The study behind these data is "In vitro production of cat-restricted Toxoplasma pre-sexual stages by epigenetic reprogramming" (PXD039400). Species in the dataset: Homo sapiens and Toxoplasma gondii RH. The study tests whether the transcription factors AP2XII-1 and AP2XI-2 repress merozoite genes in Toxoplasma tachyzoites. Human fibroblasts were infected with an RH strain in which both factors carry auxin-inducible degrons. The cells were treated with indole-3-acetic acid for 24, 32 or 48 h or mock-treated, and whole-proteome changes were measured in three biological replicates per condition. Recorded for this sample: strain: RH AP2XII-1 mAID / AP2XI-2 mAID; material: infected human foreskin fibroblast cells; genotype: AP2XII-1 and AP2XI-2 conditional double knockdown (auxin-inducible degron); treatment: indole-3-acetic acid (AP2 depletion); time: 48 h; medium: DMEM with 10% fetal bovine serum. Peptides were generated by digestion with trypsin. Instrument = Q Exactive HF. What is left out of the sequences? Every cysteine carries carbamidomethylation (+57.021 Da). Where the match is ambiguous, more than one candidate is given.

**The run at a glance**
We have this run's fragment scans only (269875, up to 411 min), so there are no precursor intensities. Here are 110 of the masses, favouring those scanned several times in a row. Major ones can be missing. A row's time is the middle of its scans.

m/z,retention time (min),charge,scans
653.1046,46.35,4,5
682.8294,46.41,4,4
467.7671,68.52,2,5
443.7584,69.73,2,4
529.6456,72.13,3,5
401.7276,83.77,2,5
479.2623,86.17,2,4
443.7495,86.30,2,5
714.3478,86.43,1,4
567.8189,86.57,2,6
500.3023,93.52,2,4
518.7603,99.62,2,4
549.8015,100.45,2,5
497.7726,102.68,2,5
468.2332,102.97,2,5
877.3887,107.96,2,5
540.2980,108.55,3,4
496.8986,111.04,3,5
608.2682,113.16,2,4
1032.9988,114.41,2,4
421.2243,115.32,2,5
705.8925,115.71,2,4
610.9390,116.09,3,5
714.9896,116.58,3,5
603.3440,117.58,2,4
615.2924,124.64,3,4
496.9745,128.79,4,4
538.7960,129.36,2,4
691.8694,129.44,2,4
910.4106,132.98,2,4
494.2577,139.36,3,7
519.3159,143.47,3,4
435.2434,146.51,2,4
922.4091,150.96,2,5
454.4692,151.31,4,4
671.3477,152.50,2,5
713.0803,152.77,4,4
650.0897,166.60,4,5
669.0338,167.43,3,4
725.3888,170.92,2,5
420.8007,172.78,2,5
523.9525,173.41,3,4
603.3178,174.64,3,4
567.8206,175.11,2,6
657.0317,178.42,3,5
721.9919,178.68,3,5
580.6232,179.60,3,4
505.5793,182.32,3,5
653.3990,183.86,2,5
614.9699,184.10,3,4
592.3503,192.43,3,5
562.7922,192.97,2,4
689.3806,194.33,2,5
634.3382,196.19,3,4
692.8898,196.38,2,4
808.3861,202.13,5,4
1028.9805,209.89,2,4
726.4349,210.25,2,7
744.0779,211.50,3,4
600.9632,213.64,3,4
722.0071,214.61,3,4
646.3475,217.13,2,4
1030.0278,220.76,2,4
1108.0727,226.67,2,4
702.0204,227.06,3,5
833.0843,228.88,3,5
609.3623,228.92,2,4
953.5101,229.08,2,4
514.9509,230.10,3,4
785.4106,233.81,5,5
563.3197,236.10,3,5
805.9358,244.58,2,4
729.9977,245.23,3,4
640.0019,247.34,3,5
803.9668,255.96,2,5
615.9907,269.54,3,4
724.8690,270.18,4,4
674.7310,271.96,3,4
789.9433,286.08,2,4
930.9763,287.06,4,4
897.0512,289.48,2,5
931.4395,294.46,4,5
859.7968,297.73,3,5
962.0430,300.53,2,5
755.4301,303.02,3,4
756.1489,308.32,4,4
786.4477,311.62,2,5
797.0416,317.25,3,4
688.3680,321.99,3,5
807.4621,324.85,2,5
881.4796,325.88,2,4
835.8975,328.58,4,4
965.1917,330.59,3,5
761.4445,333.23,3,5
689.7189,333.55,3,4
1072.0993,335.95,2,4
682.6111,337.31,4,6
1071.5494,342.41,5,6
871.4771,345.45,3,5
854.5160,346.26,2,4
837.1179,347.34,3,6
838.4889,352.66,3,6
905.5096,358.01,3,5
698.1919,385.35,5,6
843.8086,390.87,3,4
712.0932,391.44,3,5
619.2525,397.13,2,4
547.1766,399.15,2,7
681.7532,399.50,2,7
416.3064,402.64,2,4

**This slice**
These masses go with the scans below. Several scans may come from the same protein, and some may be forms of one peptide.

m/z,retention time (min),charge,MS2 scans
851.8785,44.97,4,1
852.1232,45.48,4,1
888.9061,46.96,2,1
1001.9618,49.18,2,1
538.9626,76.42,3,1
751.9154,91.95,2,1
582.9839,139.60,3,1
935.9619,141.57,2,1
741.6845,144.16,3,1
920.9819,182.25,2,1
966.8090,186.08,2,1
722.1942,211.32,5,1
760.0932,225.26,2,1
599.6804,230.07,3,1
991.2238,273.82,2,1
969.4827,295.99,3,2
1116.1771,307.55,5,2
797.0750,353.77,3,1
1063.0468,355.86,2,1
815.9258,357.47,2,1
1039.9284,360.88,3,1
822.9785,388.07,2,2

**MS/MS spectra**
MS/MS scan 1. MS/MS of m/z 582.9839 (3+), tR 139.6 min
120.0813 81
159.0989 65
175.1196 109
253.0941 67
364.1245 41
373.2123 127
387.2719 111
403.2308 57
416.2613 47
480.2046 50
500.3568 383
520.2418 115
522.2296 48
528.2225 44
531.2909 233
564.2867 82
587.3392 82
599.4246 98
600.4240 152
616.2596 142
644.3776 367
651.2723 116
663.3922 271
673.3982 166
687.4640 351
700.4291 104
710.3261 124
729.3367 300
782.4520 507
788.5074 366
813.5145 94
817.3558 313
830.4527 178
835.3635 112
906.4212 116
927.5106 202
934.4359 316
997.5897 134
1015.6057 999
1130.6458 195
Candidates:
1. SRYDEPSVLLTLPEK: 0.99
Fragment ions: 373.2123 = y(3)+; 587.3392 = y(5)+; 700.4291 = y(6)+; 813.5145 = y(7)+; 830.4527 = y(14)++; 522.2296 = b(4)+; 651.2723 = b(5)+; 835.3635 = b(7)+; 934.4359 = b(8)+; 817.3558 = b(7)-H2O+

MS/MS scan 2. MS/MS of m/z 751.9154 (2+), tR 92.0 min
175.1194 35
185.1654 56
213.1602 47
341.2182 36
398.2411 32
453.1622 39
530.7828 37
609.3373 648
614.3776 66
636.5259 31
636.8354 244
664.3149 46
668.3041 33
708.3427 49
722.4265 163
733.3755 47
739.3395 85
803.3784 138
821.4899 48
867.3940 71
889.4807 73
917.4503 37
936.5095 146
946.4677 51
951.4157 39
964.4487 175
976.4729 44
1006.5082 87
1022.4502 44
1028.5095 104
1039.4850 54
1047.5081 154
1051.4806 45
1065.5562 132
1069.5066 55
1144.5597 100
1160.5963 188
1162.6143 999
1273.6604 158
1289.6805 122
Candidates:
1. IVQPEDVLPGGPGPK: 0.99
Fragment ions: 398.2411 = y(4)+; 609.3373 = y(7)+; 722.4265 = y(8)+; 821.4899 = y(9)+; 936.5095 = y(10)+; 1065.5562 = y(11)+; 1162.6143 = y(12)+; 213.1602 = b(2)+; 341.2182 = b(3)+; 636.8354 = y(13)-H2O++; 185.1654 = a(2)+

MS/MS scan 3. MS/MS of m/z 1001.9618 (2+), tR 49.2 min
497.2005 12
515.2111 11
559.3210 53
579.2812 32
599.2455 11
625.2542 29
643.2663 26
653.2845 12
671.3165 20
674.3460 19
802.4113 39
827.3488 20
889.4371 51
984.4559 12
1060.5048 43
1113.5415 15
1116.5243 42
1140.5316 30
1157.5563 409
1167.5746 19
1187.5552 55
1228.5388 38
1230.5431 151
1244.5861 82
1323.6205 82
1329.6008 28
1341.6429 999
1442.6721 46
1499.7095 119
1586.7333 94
Candidates: no confident match

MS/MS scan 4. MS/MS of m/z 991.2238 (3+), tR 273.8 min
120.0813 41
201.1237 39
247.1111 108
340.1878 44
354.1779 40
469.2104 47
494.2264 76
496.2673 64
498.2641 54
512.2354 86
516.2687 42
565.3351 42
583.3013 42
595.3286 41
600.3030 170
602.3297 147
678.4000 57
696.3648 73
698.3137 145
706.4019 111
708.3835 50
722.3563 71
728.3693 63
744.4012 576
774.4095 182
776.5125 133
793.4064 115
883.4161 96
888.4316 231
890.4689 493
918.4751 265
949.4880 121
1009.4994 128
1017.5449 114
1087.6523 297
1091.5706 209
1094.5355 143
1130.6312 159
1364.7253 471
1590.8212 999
Candidates: unknown

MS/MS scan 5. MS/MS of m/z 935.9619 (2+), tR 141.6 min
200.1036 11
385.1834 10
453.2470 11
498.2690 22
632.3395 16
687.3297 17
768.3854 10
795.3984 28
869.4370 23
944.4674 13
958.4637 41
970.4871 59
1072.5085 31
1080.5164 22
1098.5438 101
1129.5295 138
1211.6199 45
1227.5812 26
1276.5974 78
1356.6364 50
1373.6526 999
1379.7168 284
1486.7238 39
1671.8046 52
Candidates:
1. AQANLPFGNYYQTVER: 0.99
Fragment ions: 632.3395 = y(5)+; 795.3984 = y(6)+; 958.4637 = y(7)+; 1072.5085 = y(8)+; 1129.5295 = y(9)+; 1276.5974 = y(10)+; 1373.6526 = y(11)+; 687.3297 = y(11)++; 1486.7238 = y(12)+; 1671.8046 = y(14)+; 200.1036 = b(2)+; 385.1834 = b(4)+; 498.2690 = b(5)+; 1356.6364 = y(11)-NH3+

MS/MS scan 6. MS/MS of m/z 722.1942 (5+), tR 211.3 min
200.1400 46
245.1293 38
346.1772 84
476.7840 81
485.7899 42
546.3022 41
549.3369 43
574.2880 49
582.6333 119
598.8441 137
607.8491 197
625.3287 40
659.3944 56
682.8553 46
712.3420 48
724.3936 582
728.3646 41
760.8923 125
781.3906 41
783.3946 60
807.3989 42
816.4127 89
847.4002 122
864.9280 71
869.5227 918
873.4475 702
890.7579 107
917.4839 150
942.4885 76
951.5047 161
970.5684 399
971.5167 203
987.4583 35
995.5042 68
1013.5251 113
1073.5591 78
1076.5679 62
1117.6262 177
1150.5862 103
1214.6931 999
Candidates:
1. LSHGTPPGLGLSPAVAPLPVPQGVDVHANFLHQQR: 0.90
Fragment ions: 942.4885 = y(7)+; 1013.5251 = y(8)+; 1150.5862 = y(9)+; 625.3287 = y(10)++; 682.8553 = y(11)++; 760.8923 = y(13)++; 873.4475 = y(15)++; 582.6333 = y(15)+++; 971.5167 = y(17)++; 1076.5679 = y(19)++; 917.4839 = b(10)+; 816.4127 = y(14)-NH3++; 864.9280 = y(15)-NH3++; 549.3369 = int(PAVAPL)
Further peaks fit a co-eluting peptide: NLPFTPILASVNR (2+), giving 546.3022 = y(5)+; 869.5227 = y(8)+; 970.5684 = y(9)+; 1214.6931 = y(11)+

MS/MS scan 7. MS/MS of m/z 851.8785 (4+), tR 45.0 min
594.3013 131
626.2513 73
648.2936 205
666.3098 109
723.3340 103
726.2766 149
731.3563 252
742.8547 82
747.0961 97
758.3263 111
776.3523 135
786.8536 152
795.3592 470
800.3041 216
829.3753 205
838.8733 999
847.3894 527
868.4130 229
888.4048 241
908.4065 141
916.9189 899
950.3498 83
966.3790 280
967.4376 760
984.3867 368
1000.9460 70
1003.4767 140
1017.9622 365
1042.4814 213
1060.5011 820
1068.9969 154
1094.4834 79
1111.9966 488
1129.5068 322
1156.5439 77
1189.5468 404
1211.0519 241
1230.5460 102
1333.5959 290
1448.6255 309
Candidates:
1. CPDAQNGGPSPTSTTTGVSGSNTTSSSHHYQQR: 0.98
Fragment ions: 594.3013 = y(4)+; 731.3563 = y(5)+; 868.4130 = y(6)+; 1042.4814 = y(8)+; 1129.5068 = y(9)+; 1230.5460 = y(10)+; 666.3098 = y(11)++; 723.3340 = y(12)++; 795.3592 = y(14)++; 838.8733 = y(15)++; 888.4048 = y(16)++; 916.9189 = y(17)++; 967.4376 = y(18)++; 1017.9622 = y(19)++; 1111.9966 = y(21)++; 1211.0519 = y(23)++; 800.3041 = b(8)+; 984.3867 = b(10)+; 758.3263 = y(13)-NH3++; 786.8536 = y(14)-NH3++; 908.4065 = y(17)-NH3++; 966.3790 = b(10)-H2O+; 847.3894 = parent-H2O++++

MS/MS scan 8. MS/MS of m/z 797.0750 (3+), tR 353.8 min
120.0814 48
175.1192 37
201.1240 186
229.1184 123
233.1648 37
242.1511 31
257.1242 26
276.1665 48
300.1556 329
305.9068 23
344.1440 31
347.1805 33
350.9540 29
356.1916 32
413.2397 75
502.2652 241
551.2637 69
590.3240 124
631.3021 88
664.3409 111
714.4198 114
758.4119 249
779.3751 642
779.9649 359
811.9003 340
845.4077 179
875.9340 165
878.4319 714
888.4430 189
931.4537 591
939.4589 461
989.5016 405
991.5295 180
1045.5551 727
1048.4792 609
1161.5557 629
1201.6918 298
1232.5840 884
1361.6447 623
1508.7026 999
Candidates:
1. DIALVQQLFEALCKEEPETR: 0.99
Fragment ions: 175.1192 = y(1)+; 276.1665 = y(2)+; 502.2652 = y(4)+; 631.3021 = y(5)+; 888.4430 = y(7)+; 1048.4792 = y(8)+; 1161.5557 = y(9)+; 1232.5840 = y(10)+; 1361.6447 = y(11)+; 1508.7026 = y(12)+; 939.4589 = y(15)++; 229.1184 = b(2)+; 300.1556 = b(3)+; 413.2397 = b(4)+; 201.1240 = a(2)+; 242.1511 = int(QL); 257.1242 = int(QQ); 356.1916 = int(VQQ); 120.0814 = Imm-F

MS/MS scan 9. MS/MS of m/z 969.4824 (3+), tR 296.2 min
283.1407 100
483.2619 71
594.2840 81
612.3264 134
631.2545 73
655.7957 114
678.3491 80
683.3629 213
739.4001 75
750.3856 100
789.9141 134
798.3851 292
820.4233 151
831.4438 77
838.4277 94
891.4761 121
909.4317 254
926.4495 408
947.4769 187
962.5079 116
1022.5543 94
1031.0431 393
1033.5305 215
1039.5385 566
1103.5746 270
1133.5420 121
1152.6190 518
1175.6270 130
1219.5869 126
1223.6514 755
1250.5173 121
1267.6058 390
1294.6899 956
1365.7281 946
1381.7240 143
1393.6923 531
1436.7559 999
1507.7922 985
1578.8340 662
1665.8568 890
Candidates:
1. AAEETEQSPANLSAAAAAALLQDAHAAWK: 0.99
Fragment ions: 612.3264 = y(5)+; 683.3629 = y(6)+; 798.3851 = y(7)+; 926.4495 = y(8)+; 1039.5385 = y(9)+; 1152.6190 = y(10)+; 1223.6514 = y(11)+; 1294.6899 = y(12)+; 1365.7281 = y(13)+; 1436.7559 = y(14)+; 1507.7922 = y(15)+; 1578.8340 = y(16)+; 789.9141 = y(16)++; 1665.8568 = y(17)+; 1031.0431 = y(21)++; 631.2545 = b(6)+; 909.4317 = y(8)-NH3+; 1022.5543 = y(21)-NH3++; 283.1407 = int(PAN)

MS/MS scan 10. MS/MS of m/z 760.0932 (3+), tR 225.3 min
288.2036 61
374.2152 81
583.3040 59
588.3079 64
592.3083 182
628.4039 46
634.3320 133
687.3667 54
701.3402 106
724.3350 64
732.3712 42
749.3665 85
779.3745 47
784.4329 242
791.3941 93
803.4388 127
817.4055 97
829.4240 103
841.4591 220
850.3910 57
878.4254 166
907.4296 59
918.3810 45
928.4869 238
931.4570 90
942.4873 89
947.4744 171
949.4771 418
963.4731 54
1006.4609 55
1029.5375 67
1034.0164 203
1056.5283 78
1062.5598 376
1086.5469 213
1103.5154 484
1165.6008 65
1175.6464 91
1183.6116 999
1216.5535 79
Candidates:
1. ALSLAVLAAAGGVPGTSGPVVDGAAR with an M+1 precursor: 0.90
Fragment ions: 374.2152 = y(4)+; 588.3079 = y(6)+; 784.4329 = y(8)+; 841.4591 = y(9)+; 928.4869 = y(10)+; 1029.5375 = y(11)+; 1086.5469 = y(12)+; 1183.6116 = y(13)+; 592.3083 = y(13)++; 1165.6008 = y(13)-H2O+; 583.3040 = y(13)-H2O++

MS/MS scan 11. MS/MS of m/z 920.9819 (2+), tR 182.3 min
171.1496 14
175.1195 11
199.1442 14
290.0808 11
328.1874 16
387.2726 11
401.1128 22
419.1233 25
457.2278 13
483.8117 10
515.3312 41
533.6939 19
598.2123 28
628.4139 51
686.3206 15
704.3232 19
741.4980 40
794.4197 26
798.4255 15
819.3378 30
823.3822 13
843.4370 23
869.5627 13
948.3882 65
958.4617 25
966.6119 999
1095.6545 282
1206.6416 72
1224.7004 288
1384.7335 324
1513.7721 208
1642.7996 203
Candidates:
1. VVEECEEPQLLQLVR: 0.99
Fragment ions: 175.1195 = y(1)+; 387.2726 = y(3)+; 515.3312 = y(4)+; 628.4139 = y(5)+; 741.4980 = y(6)+; 869.5627 = y(7)+; 966.6119 = y(8)+; 483.8117 = y(8)++; 1095.6545 = y(9)+; 1224.7004 = y(10)+; 1384.7335 = y(11)+; 1513.7721 = y(12)+; 1642.7996 = y(13)+; 199.1442 = b(2)+; 328.1874 = b(3)+; 457.2278 = b(4)+; 171.1496 = a(2)+; 290.0808 = int(EC); 401.1128 = int(EEC-H2O); 419.1233 = int(EEC)

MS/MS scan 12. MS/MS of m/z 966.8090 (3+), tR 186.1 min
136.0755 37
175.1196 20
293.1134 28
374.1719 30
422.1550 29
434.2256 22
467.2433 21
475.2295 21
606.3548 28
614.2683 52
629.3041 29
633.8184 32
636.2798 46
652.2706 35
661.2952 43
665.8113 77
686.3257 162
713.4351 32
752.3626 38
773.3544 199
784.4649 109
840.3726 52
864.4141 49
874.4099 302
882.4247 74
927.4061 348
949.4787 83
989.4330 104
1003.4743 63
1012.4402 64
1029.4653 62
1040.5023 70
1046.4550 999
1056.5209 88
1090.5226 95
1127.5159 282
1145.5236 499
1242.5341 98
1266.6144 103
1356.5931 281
Candidates:
1. KFPNILAPASATCVAGGDSISGFSDEASK with an M+1 precursor: 0.90
Fragment ions: 434.2256 = y(4)+; 636.2798 = y(6)+; 840.3726 = y(8)+; 927.4061 = y(9)+; 1040.5023 = y(10)+; 1127.5159 = y(11)+; 1242.5341 = y(12)+; 1356.5931 = y(14)+; 713.4351 = b(6)+; 784.4649 = b(7)+; 606.3548 = b(12)++

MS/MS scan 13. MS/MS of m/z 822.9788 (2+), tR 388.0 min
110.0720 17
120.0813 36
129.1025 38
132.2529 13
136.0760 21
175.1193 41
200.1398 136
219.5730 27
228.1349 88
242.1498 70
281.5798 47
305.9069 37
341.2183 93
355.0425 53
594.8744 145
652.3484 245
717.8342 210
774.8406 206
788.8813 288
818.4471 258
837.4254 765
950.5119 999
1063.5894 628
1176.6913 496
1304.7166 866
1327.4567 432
Candidates:
1. NIIQLIINAYNSIR: 0.99
Fragment ions: 175.1193 = y(1)+; 652.3484 = y(5)+; 837.4254 = y(7)+; 950.5119 = y(8)+; 1063.5894 = y(9)+; 1176.6913 = y(10)+; 1304.7166 = y(11)+; 228.1349 = b(2)+; 341.2183 = b(3)+; 200.1398 = a(2)+; 242.1498 = int(IQ); 136.0760 = Imm-Y

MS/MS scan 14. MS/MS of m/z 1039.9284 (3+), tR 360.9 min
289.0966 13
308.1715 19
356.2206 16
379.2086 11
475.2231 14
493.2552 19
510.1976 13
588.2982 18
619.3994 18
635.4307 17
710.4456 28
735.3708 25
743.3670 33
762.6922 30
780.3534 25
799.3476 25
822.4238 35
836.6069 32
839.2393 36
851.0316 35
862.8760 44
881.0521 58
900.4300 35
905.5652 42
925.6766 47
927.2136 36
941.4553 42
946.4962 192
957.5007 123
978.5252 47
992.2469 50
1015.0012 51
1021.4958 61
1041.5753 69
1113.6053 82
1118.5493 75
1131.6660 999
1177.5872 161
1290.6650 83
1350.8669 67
Candidates:
1. LIEVCAGLPAGSAATNELLAALRPSVVLLAK: 0.60
2. something unlisted: 0.40
Fragment ions: 619.3994 = y(12)++; 1350.8669 = y(13)+; 1131.6660 = y(23)++; 356.2206 = b(3)+; 743.3670 = b(7)+; 289.0966 = int(CAG)

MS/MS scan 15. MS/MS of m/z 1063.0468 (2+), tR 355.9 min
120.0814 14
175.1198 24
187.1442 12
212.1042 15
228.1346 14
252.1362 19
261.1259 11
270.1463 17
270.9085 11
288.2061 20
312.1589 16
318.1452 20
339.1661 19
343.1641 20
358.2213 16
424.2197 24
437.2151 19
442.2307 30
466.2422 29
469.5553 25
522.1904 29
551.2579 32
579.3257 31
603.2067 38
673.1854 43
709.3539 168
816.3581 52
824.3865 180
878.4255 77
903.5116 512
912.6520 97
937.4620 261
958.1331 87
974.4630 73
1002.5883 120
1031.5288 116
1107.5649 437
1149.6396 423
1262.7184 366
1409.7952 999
Candidates:
1. M[Oxidation]PDENIFLFVPNLIGYAR: 0.99
Fragment ions: 175.1198 = y(1)+; 466.2422 = y(4)+; 579.3257 = y(5)+; 903.5116 = y(8)+; 1002.5883 = y(9)+; 1149.6396 = y(10)+; 1262.7184 = y(11)+; 1409.7952 = y(12)+; 603.2067 = b(5)+; 212.1042 = int(PN); 228.1346 = int(NI); 120.0814 = Imm-F

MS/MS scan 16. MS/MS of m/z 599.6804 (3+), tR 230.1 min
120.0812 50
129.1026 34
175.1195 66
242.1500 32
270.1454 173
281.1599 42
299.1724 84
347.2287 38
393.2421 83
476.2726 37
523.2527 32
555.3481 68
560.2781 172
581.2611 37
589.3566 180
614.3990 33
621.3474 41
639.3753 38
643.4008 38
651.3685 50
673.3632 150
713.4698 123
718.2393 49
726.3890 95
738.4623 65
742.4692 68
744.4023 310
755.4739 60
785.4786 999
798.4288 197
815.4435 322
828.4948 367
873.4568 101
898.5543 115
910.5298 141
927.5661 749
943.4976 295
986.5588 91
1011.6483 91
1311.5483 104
Candidates:
1. AKELLSIVQAAIQQER: 0.99
Fragment ions: 175.1195 = y(1)+; 560.2781 = y(4)+; 673.3632 = y(5)+; 744.4023 = y(6)+; 815.4435 = y(7)+; 943.4976 = y(8)+; 555.3481 = b(5)+; 755.4739 = b(7)+; 726.3890 = y(6)-H2O+
Further peaks fit a co-eluting peptide: QGLLPVLESLK (2+), giving 299.1724 = b(3)+; 347.2287 = y(3)+; 476.2726 = y(4)+; 589.3566 = y(5)+; 785.4786 = y(7)+; 1011.6483 = y(9)+

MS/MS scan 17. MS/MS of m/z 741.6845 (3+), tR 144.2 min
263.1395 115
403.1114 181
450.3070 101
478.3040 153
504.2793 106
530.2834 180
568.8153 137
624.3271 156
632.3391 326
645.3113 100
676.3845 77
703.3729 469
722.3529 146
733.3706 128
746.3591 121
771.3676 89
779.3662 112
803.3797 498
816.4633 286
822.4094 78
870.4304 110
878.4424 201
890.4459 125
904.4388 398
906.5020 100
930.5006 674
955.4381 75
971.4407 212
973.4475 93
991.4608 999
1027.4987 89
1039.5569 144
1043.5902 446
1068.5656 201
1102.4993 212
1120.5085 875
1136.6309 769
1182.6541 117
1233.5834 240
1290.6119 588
Candidates:
1. QMCLLSAQGLESTGTDAHFR with an M+1 precursor: 0.90
Fragment ions: 530.2834 = y(4)+; 645.3113 = y(5)+; 746.3591 = y(6)+; 803.3797 = y(7)+; 991.4608 = y(9)+; 1120.5085 = y(10)+; 1233.5834 = y(11)+; 1290.6119 = y(12)+; 973.4475 = y(9)-H2O+; 1102.4993 = y(10)-H2O+; 403.1114 = b(3)-NH3+; 971.4407 = b(9)-H2O+

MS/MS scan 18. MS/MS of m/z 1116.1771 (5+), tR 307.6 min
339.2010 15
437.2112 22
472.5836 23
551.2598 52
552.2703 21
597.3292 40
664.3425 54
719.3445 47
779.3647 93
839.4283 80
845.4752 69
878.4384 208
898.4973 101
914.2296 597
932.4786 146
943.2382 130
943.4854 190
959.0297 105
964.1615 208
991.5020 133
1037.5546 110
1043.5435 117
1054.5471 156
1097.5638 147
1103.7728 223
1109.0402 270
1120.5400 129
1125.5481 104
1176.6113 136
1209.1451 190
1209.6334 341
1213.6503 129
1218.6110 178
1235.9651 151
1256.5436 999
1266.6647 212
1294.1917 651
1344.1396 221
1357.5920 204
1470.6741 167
Candidates: unassigned

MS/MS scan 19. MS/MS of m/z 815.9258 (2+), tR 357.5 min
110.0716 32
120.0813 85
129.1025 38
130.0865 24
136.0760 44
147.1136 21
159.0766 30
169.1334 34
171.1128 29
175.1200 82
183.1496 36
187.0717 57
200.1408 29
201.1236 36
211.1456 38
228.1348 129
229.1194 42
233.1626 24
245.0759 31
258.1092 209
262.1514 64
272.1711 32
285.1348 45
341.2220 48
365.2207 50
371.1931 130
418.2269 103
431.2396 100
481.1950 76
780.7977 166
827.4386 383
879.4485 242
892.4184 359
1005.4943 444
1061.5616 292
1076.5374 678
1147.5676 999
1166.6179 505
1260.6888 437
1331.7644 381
Candidates:
1. DAALLAALCGLMHFK: 0.99
Fragment ions: 147.1136 = y(1)+; 431.2396 = y(3)+; 892.4184 = y(7)+; 1005.4943 = y(8)+; 1076.5374 = y(9)+; 1147.5676 = y(10)+; 187.0717 = b(2)+; 258.1092 = b(3)+; 371.1931 = b(4)+; 129.1025 = y(1)-H2O+; 130.0865 = y(1)-NH3+; 159.0766 = a(2)+; 171.1128 = int(GL); 285.1348 = int(HF); 110.0716 = Imm-H; 120.0813 = Imm-F

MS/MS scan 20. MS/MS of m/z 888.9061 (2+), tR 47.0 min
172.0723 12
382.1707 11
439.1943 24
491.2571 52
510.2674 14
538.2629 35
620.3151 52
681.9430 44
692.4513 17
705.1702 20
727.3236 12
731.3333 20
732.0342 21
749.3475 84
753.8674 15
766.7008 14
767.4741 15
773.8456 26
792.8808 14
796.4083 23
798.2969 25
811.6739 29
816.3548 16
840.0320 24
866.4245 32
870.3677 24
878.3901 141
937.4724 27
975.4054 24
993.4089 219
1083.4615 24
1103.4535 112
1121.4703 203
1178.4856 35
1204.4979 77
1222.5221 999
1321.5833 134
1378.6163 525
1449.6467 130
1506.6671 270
Candidates:
1. GNVGAGVTQDEEEGTASR: 0.99
Fragment ions: 491.2571 = y(5)+; 749.3475 = y(7)+; 878.3901 = y(8)+; 993.4089 = y(9)+; 1121.4703 = y(10)+; 1222.5221 = y(11)+; 1321.5833 = y(12)+; 1378.6163 = y(13)+; 1449.6467 = y(14)+; 1506.6671 = y(15)+; 172.0723 = b(2)+; 731.3333 = y(7)-H2O+; 975.4054 = y(9)-H2O+; 1103.4535 = y(10)-H2O+; 1204.4979 = y(11)-H2O+; 382.1707 = b(5)-NH3+; 439.1943 = b(6)-NH3+; 538.2629 = b(7)-NH3+

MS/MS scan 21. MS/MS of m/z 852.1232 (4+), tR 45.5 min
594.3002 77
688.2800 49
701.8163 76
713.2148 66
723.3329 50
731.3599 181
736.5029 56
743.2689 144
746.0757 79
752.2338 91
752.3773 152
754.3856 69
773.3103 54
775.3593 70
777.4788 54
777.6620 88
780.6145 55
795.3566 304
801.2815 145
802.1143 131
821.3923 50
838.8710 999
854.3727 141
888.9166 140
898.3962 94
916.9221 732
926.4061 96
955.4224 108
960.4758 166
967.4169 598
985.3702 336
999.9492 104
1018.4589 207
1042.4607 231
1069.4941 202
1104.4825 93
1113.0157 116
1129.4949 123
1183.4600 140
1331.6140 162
Against scan 7, this peptide measures about 0.98 Da heavier. Recurring here: that scan's y(4)+, y(5)+, y(8)+, y(9)+, y(12)++, y(14)++, y(15)++ and y(17)++. Moved by the same mass: scan 7's b(8)+ to 801.2815, b(10)+ to 985.3702.
Candidates:
1. CPDAQN[Deamidated]GGPSPTSTTTGVSGSNTTSSSHHYQQR: 0.75
2. something unlisted: 0.25
Fragment ions: 594.3002 = y(4)+; 731.3599 = y(5)+; 1042.4607 = y(8)+; 1129.4949 = y(9)+; 1331.6140 = y(11)+; 723.3329 = y(12)++; 795.3566 = y(14)++; 838.8710 = y(15)++; 916.9221 = y(17)++; 775.3593 = y(22)+++; 801.2815 = b(8)+; 985.3702 = b(10)+; 1183.4600 = b(12)+

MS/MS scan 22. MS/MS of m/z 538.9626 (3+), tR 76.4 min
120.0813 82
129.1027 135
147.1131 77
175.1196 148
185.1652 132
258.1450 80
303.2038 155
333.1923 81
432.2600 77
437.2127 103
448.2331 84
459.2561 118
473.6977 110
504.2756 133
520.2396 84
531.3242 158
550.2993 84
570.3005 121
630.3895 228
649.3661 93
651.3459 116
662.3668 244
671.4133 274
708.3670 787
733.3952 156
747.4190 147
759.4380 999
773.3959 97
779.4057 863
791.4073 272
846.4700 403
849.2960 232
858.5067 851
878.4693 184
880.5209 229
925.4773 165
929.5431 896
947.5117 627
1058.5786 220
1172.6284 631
Candidates:
1. LVTENEAVEVVEKR: 0.99
Fragment ions: 175.1196 = y(1)+; 432.2600 = y(3)+; 531.3242 = y(4)+; 630.3895 = y(5)+; 759.4380 = y(6)+; 858.5067 = y(7)+; 929.5431 = y(8)+; 1058.5786 = y(9)+; 1172.6284 = y(10)+; 651.3459 = y(11)++; 185.1652 = a(2)+; 258.1450 = int(EK)

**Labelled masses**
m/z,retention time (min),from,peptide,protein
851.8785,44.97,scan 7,CPDAQNGGPSPTSTTTGVSGSNTTSSSHHYQQR,Pumilio-family RNA binding repeat-containing protein (V4Z9X6)
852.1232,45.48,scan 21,CPDAQN[Deamidated]GGPSPTSTTTGVSGSNTTSSSHHYQQR (uncertain),"Pumilio-family RNA binding repeat-containing protein (V4Z9X6), if the peptide is right"
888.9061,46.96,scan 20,GNVGAGVTQDEEEGTASR,Pumilio-family RNA binding repeat-containing protein (V4Z9X6)
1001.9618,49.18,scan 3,no label,-
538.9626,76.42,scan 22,LVTENEAVEVVEKR,Pumilio-family RNA binding repeat-containing protein (V4Z9X6)
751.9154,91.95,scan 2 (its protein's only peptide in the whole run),IVQPEDVLPGGPGPK,Putative transmembrane protein (A0A7J6KH93) (rests on one peptide)
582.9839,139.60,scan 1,SRYDEPSVLLTLPEK,"Exosome complex exonuclease, putative (A0A0F7US50)"
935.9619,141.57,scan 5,AQANLPFGNYYQTVER,Pumilio-family RNA binding repeat-containing protein (V4Z9X6)
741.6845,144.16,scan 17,QMCLLSAQGLESTGTDAHFR with an M+1 precursor,Pumilio-family RNA binding repeat-containing protein (V4Z9X6)
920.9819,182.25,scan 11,VVEECEEPQLLQLVR,Pumilio-family RNA binding repeat-containing protein (V4Z9X6)
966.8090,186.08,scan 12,KFPNILAPASATCVAGGDSISGFSDEASK with an M+1 precursor,Pumilio-family RNA binding repeat-containing protein (V4Z9X6)
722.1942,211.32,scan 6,LSHGTPPGLGLSPAVAPLPVPQGVDVHANFLHQQR,Pumilio-family RNA binding repeat-containing protein (V4Z9X6)
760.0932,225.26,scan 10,ALSLAVLAAAGGVPGTSGPVVDGAAR with an M+1 precursor,Pumilio-family RNA binding repeat-containing protein (V4Z9X6)
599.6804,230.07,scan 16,AKELLSIVQAAIQQER,"Exosome complex exonuclease, putative (A0A0F7US50)"
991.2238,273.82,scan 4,no label,-
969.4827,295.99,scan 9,AAEETEQSPANLSAAAAAALLQDAHAAWK,Pumilio-family RNA binding repeat-containing protein (V4Z9X6)
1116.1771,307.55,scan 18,no label,-
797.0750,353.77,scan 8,DIALVQQLFEALCKEEPETR,ECPAS
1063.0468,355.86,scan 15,M[Oxidation]PDENIFLFVPNLIGYAR,CDIPT
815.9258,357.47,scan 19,DAALLAALCGLMHFK,"Exosome complex exonuclease, putative (A0A0F7US50)"
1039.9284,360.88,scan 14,LIEVCAGLPAGSAATNELLAALRPSVVLLAK (uncertain),"Pumilio-family RNA binding repeat-containing protein (V4Z9X6), if the peptide is right"
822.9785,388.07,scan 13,NIIQLIINAYNSIR,ITGB5

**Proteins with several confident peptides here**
- Scans 1, 16 and 19: 3 peptides of Exosome complex exonuclease, putative (BN1205_034280, A0A0F7US50, Toxoplasma gondii). These scans cover residues 166-180, 315-330 and 343-357 of its 536 residues.
- Scans 5, 6, 7, 9, 10, 11, 12, 17, 20 and 22: 10 peptides of Pumilio-family RNA binding repeat-containing protein (TGVEG_260600, V4Z9X6, Toxoplasma gondii). These scans cover residues 296-313, 346-371, 376-404, 427-459, 937-971, 1014-1049, 1224-1238, 1487-1515 and 1583-1596 of its 1676 residues. Scans 14 and 21 may belong here too.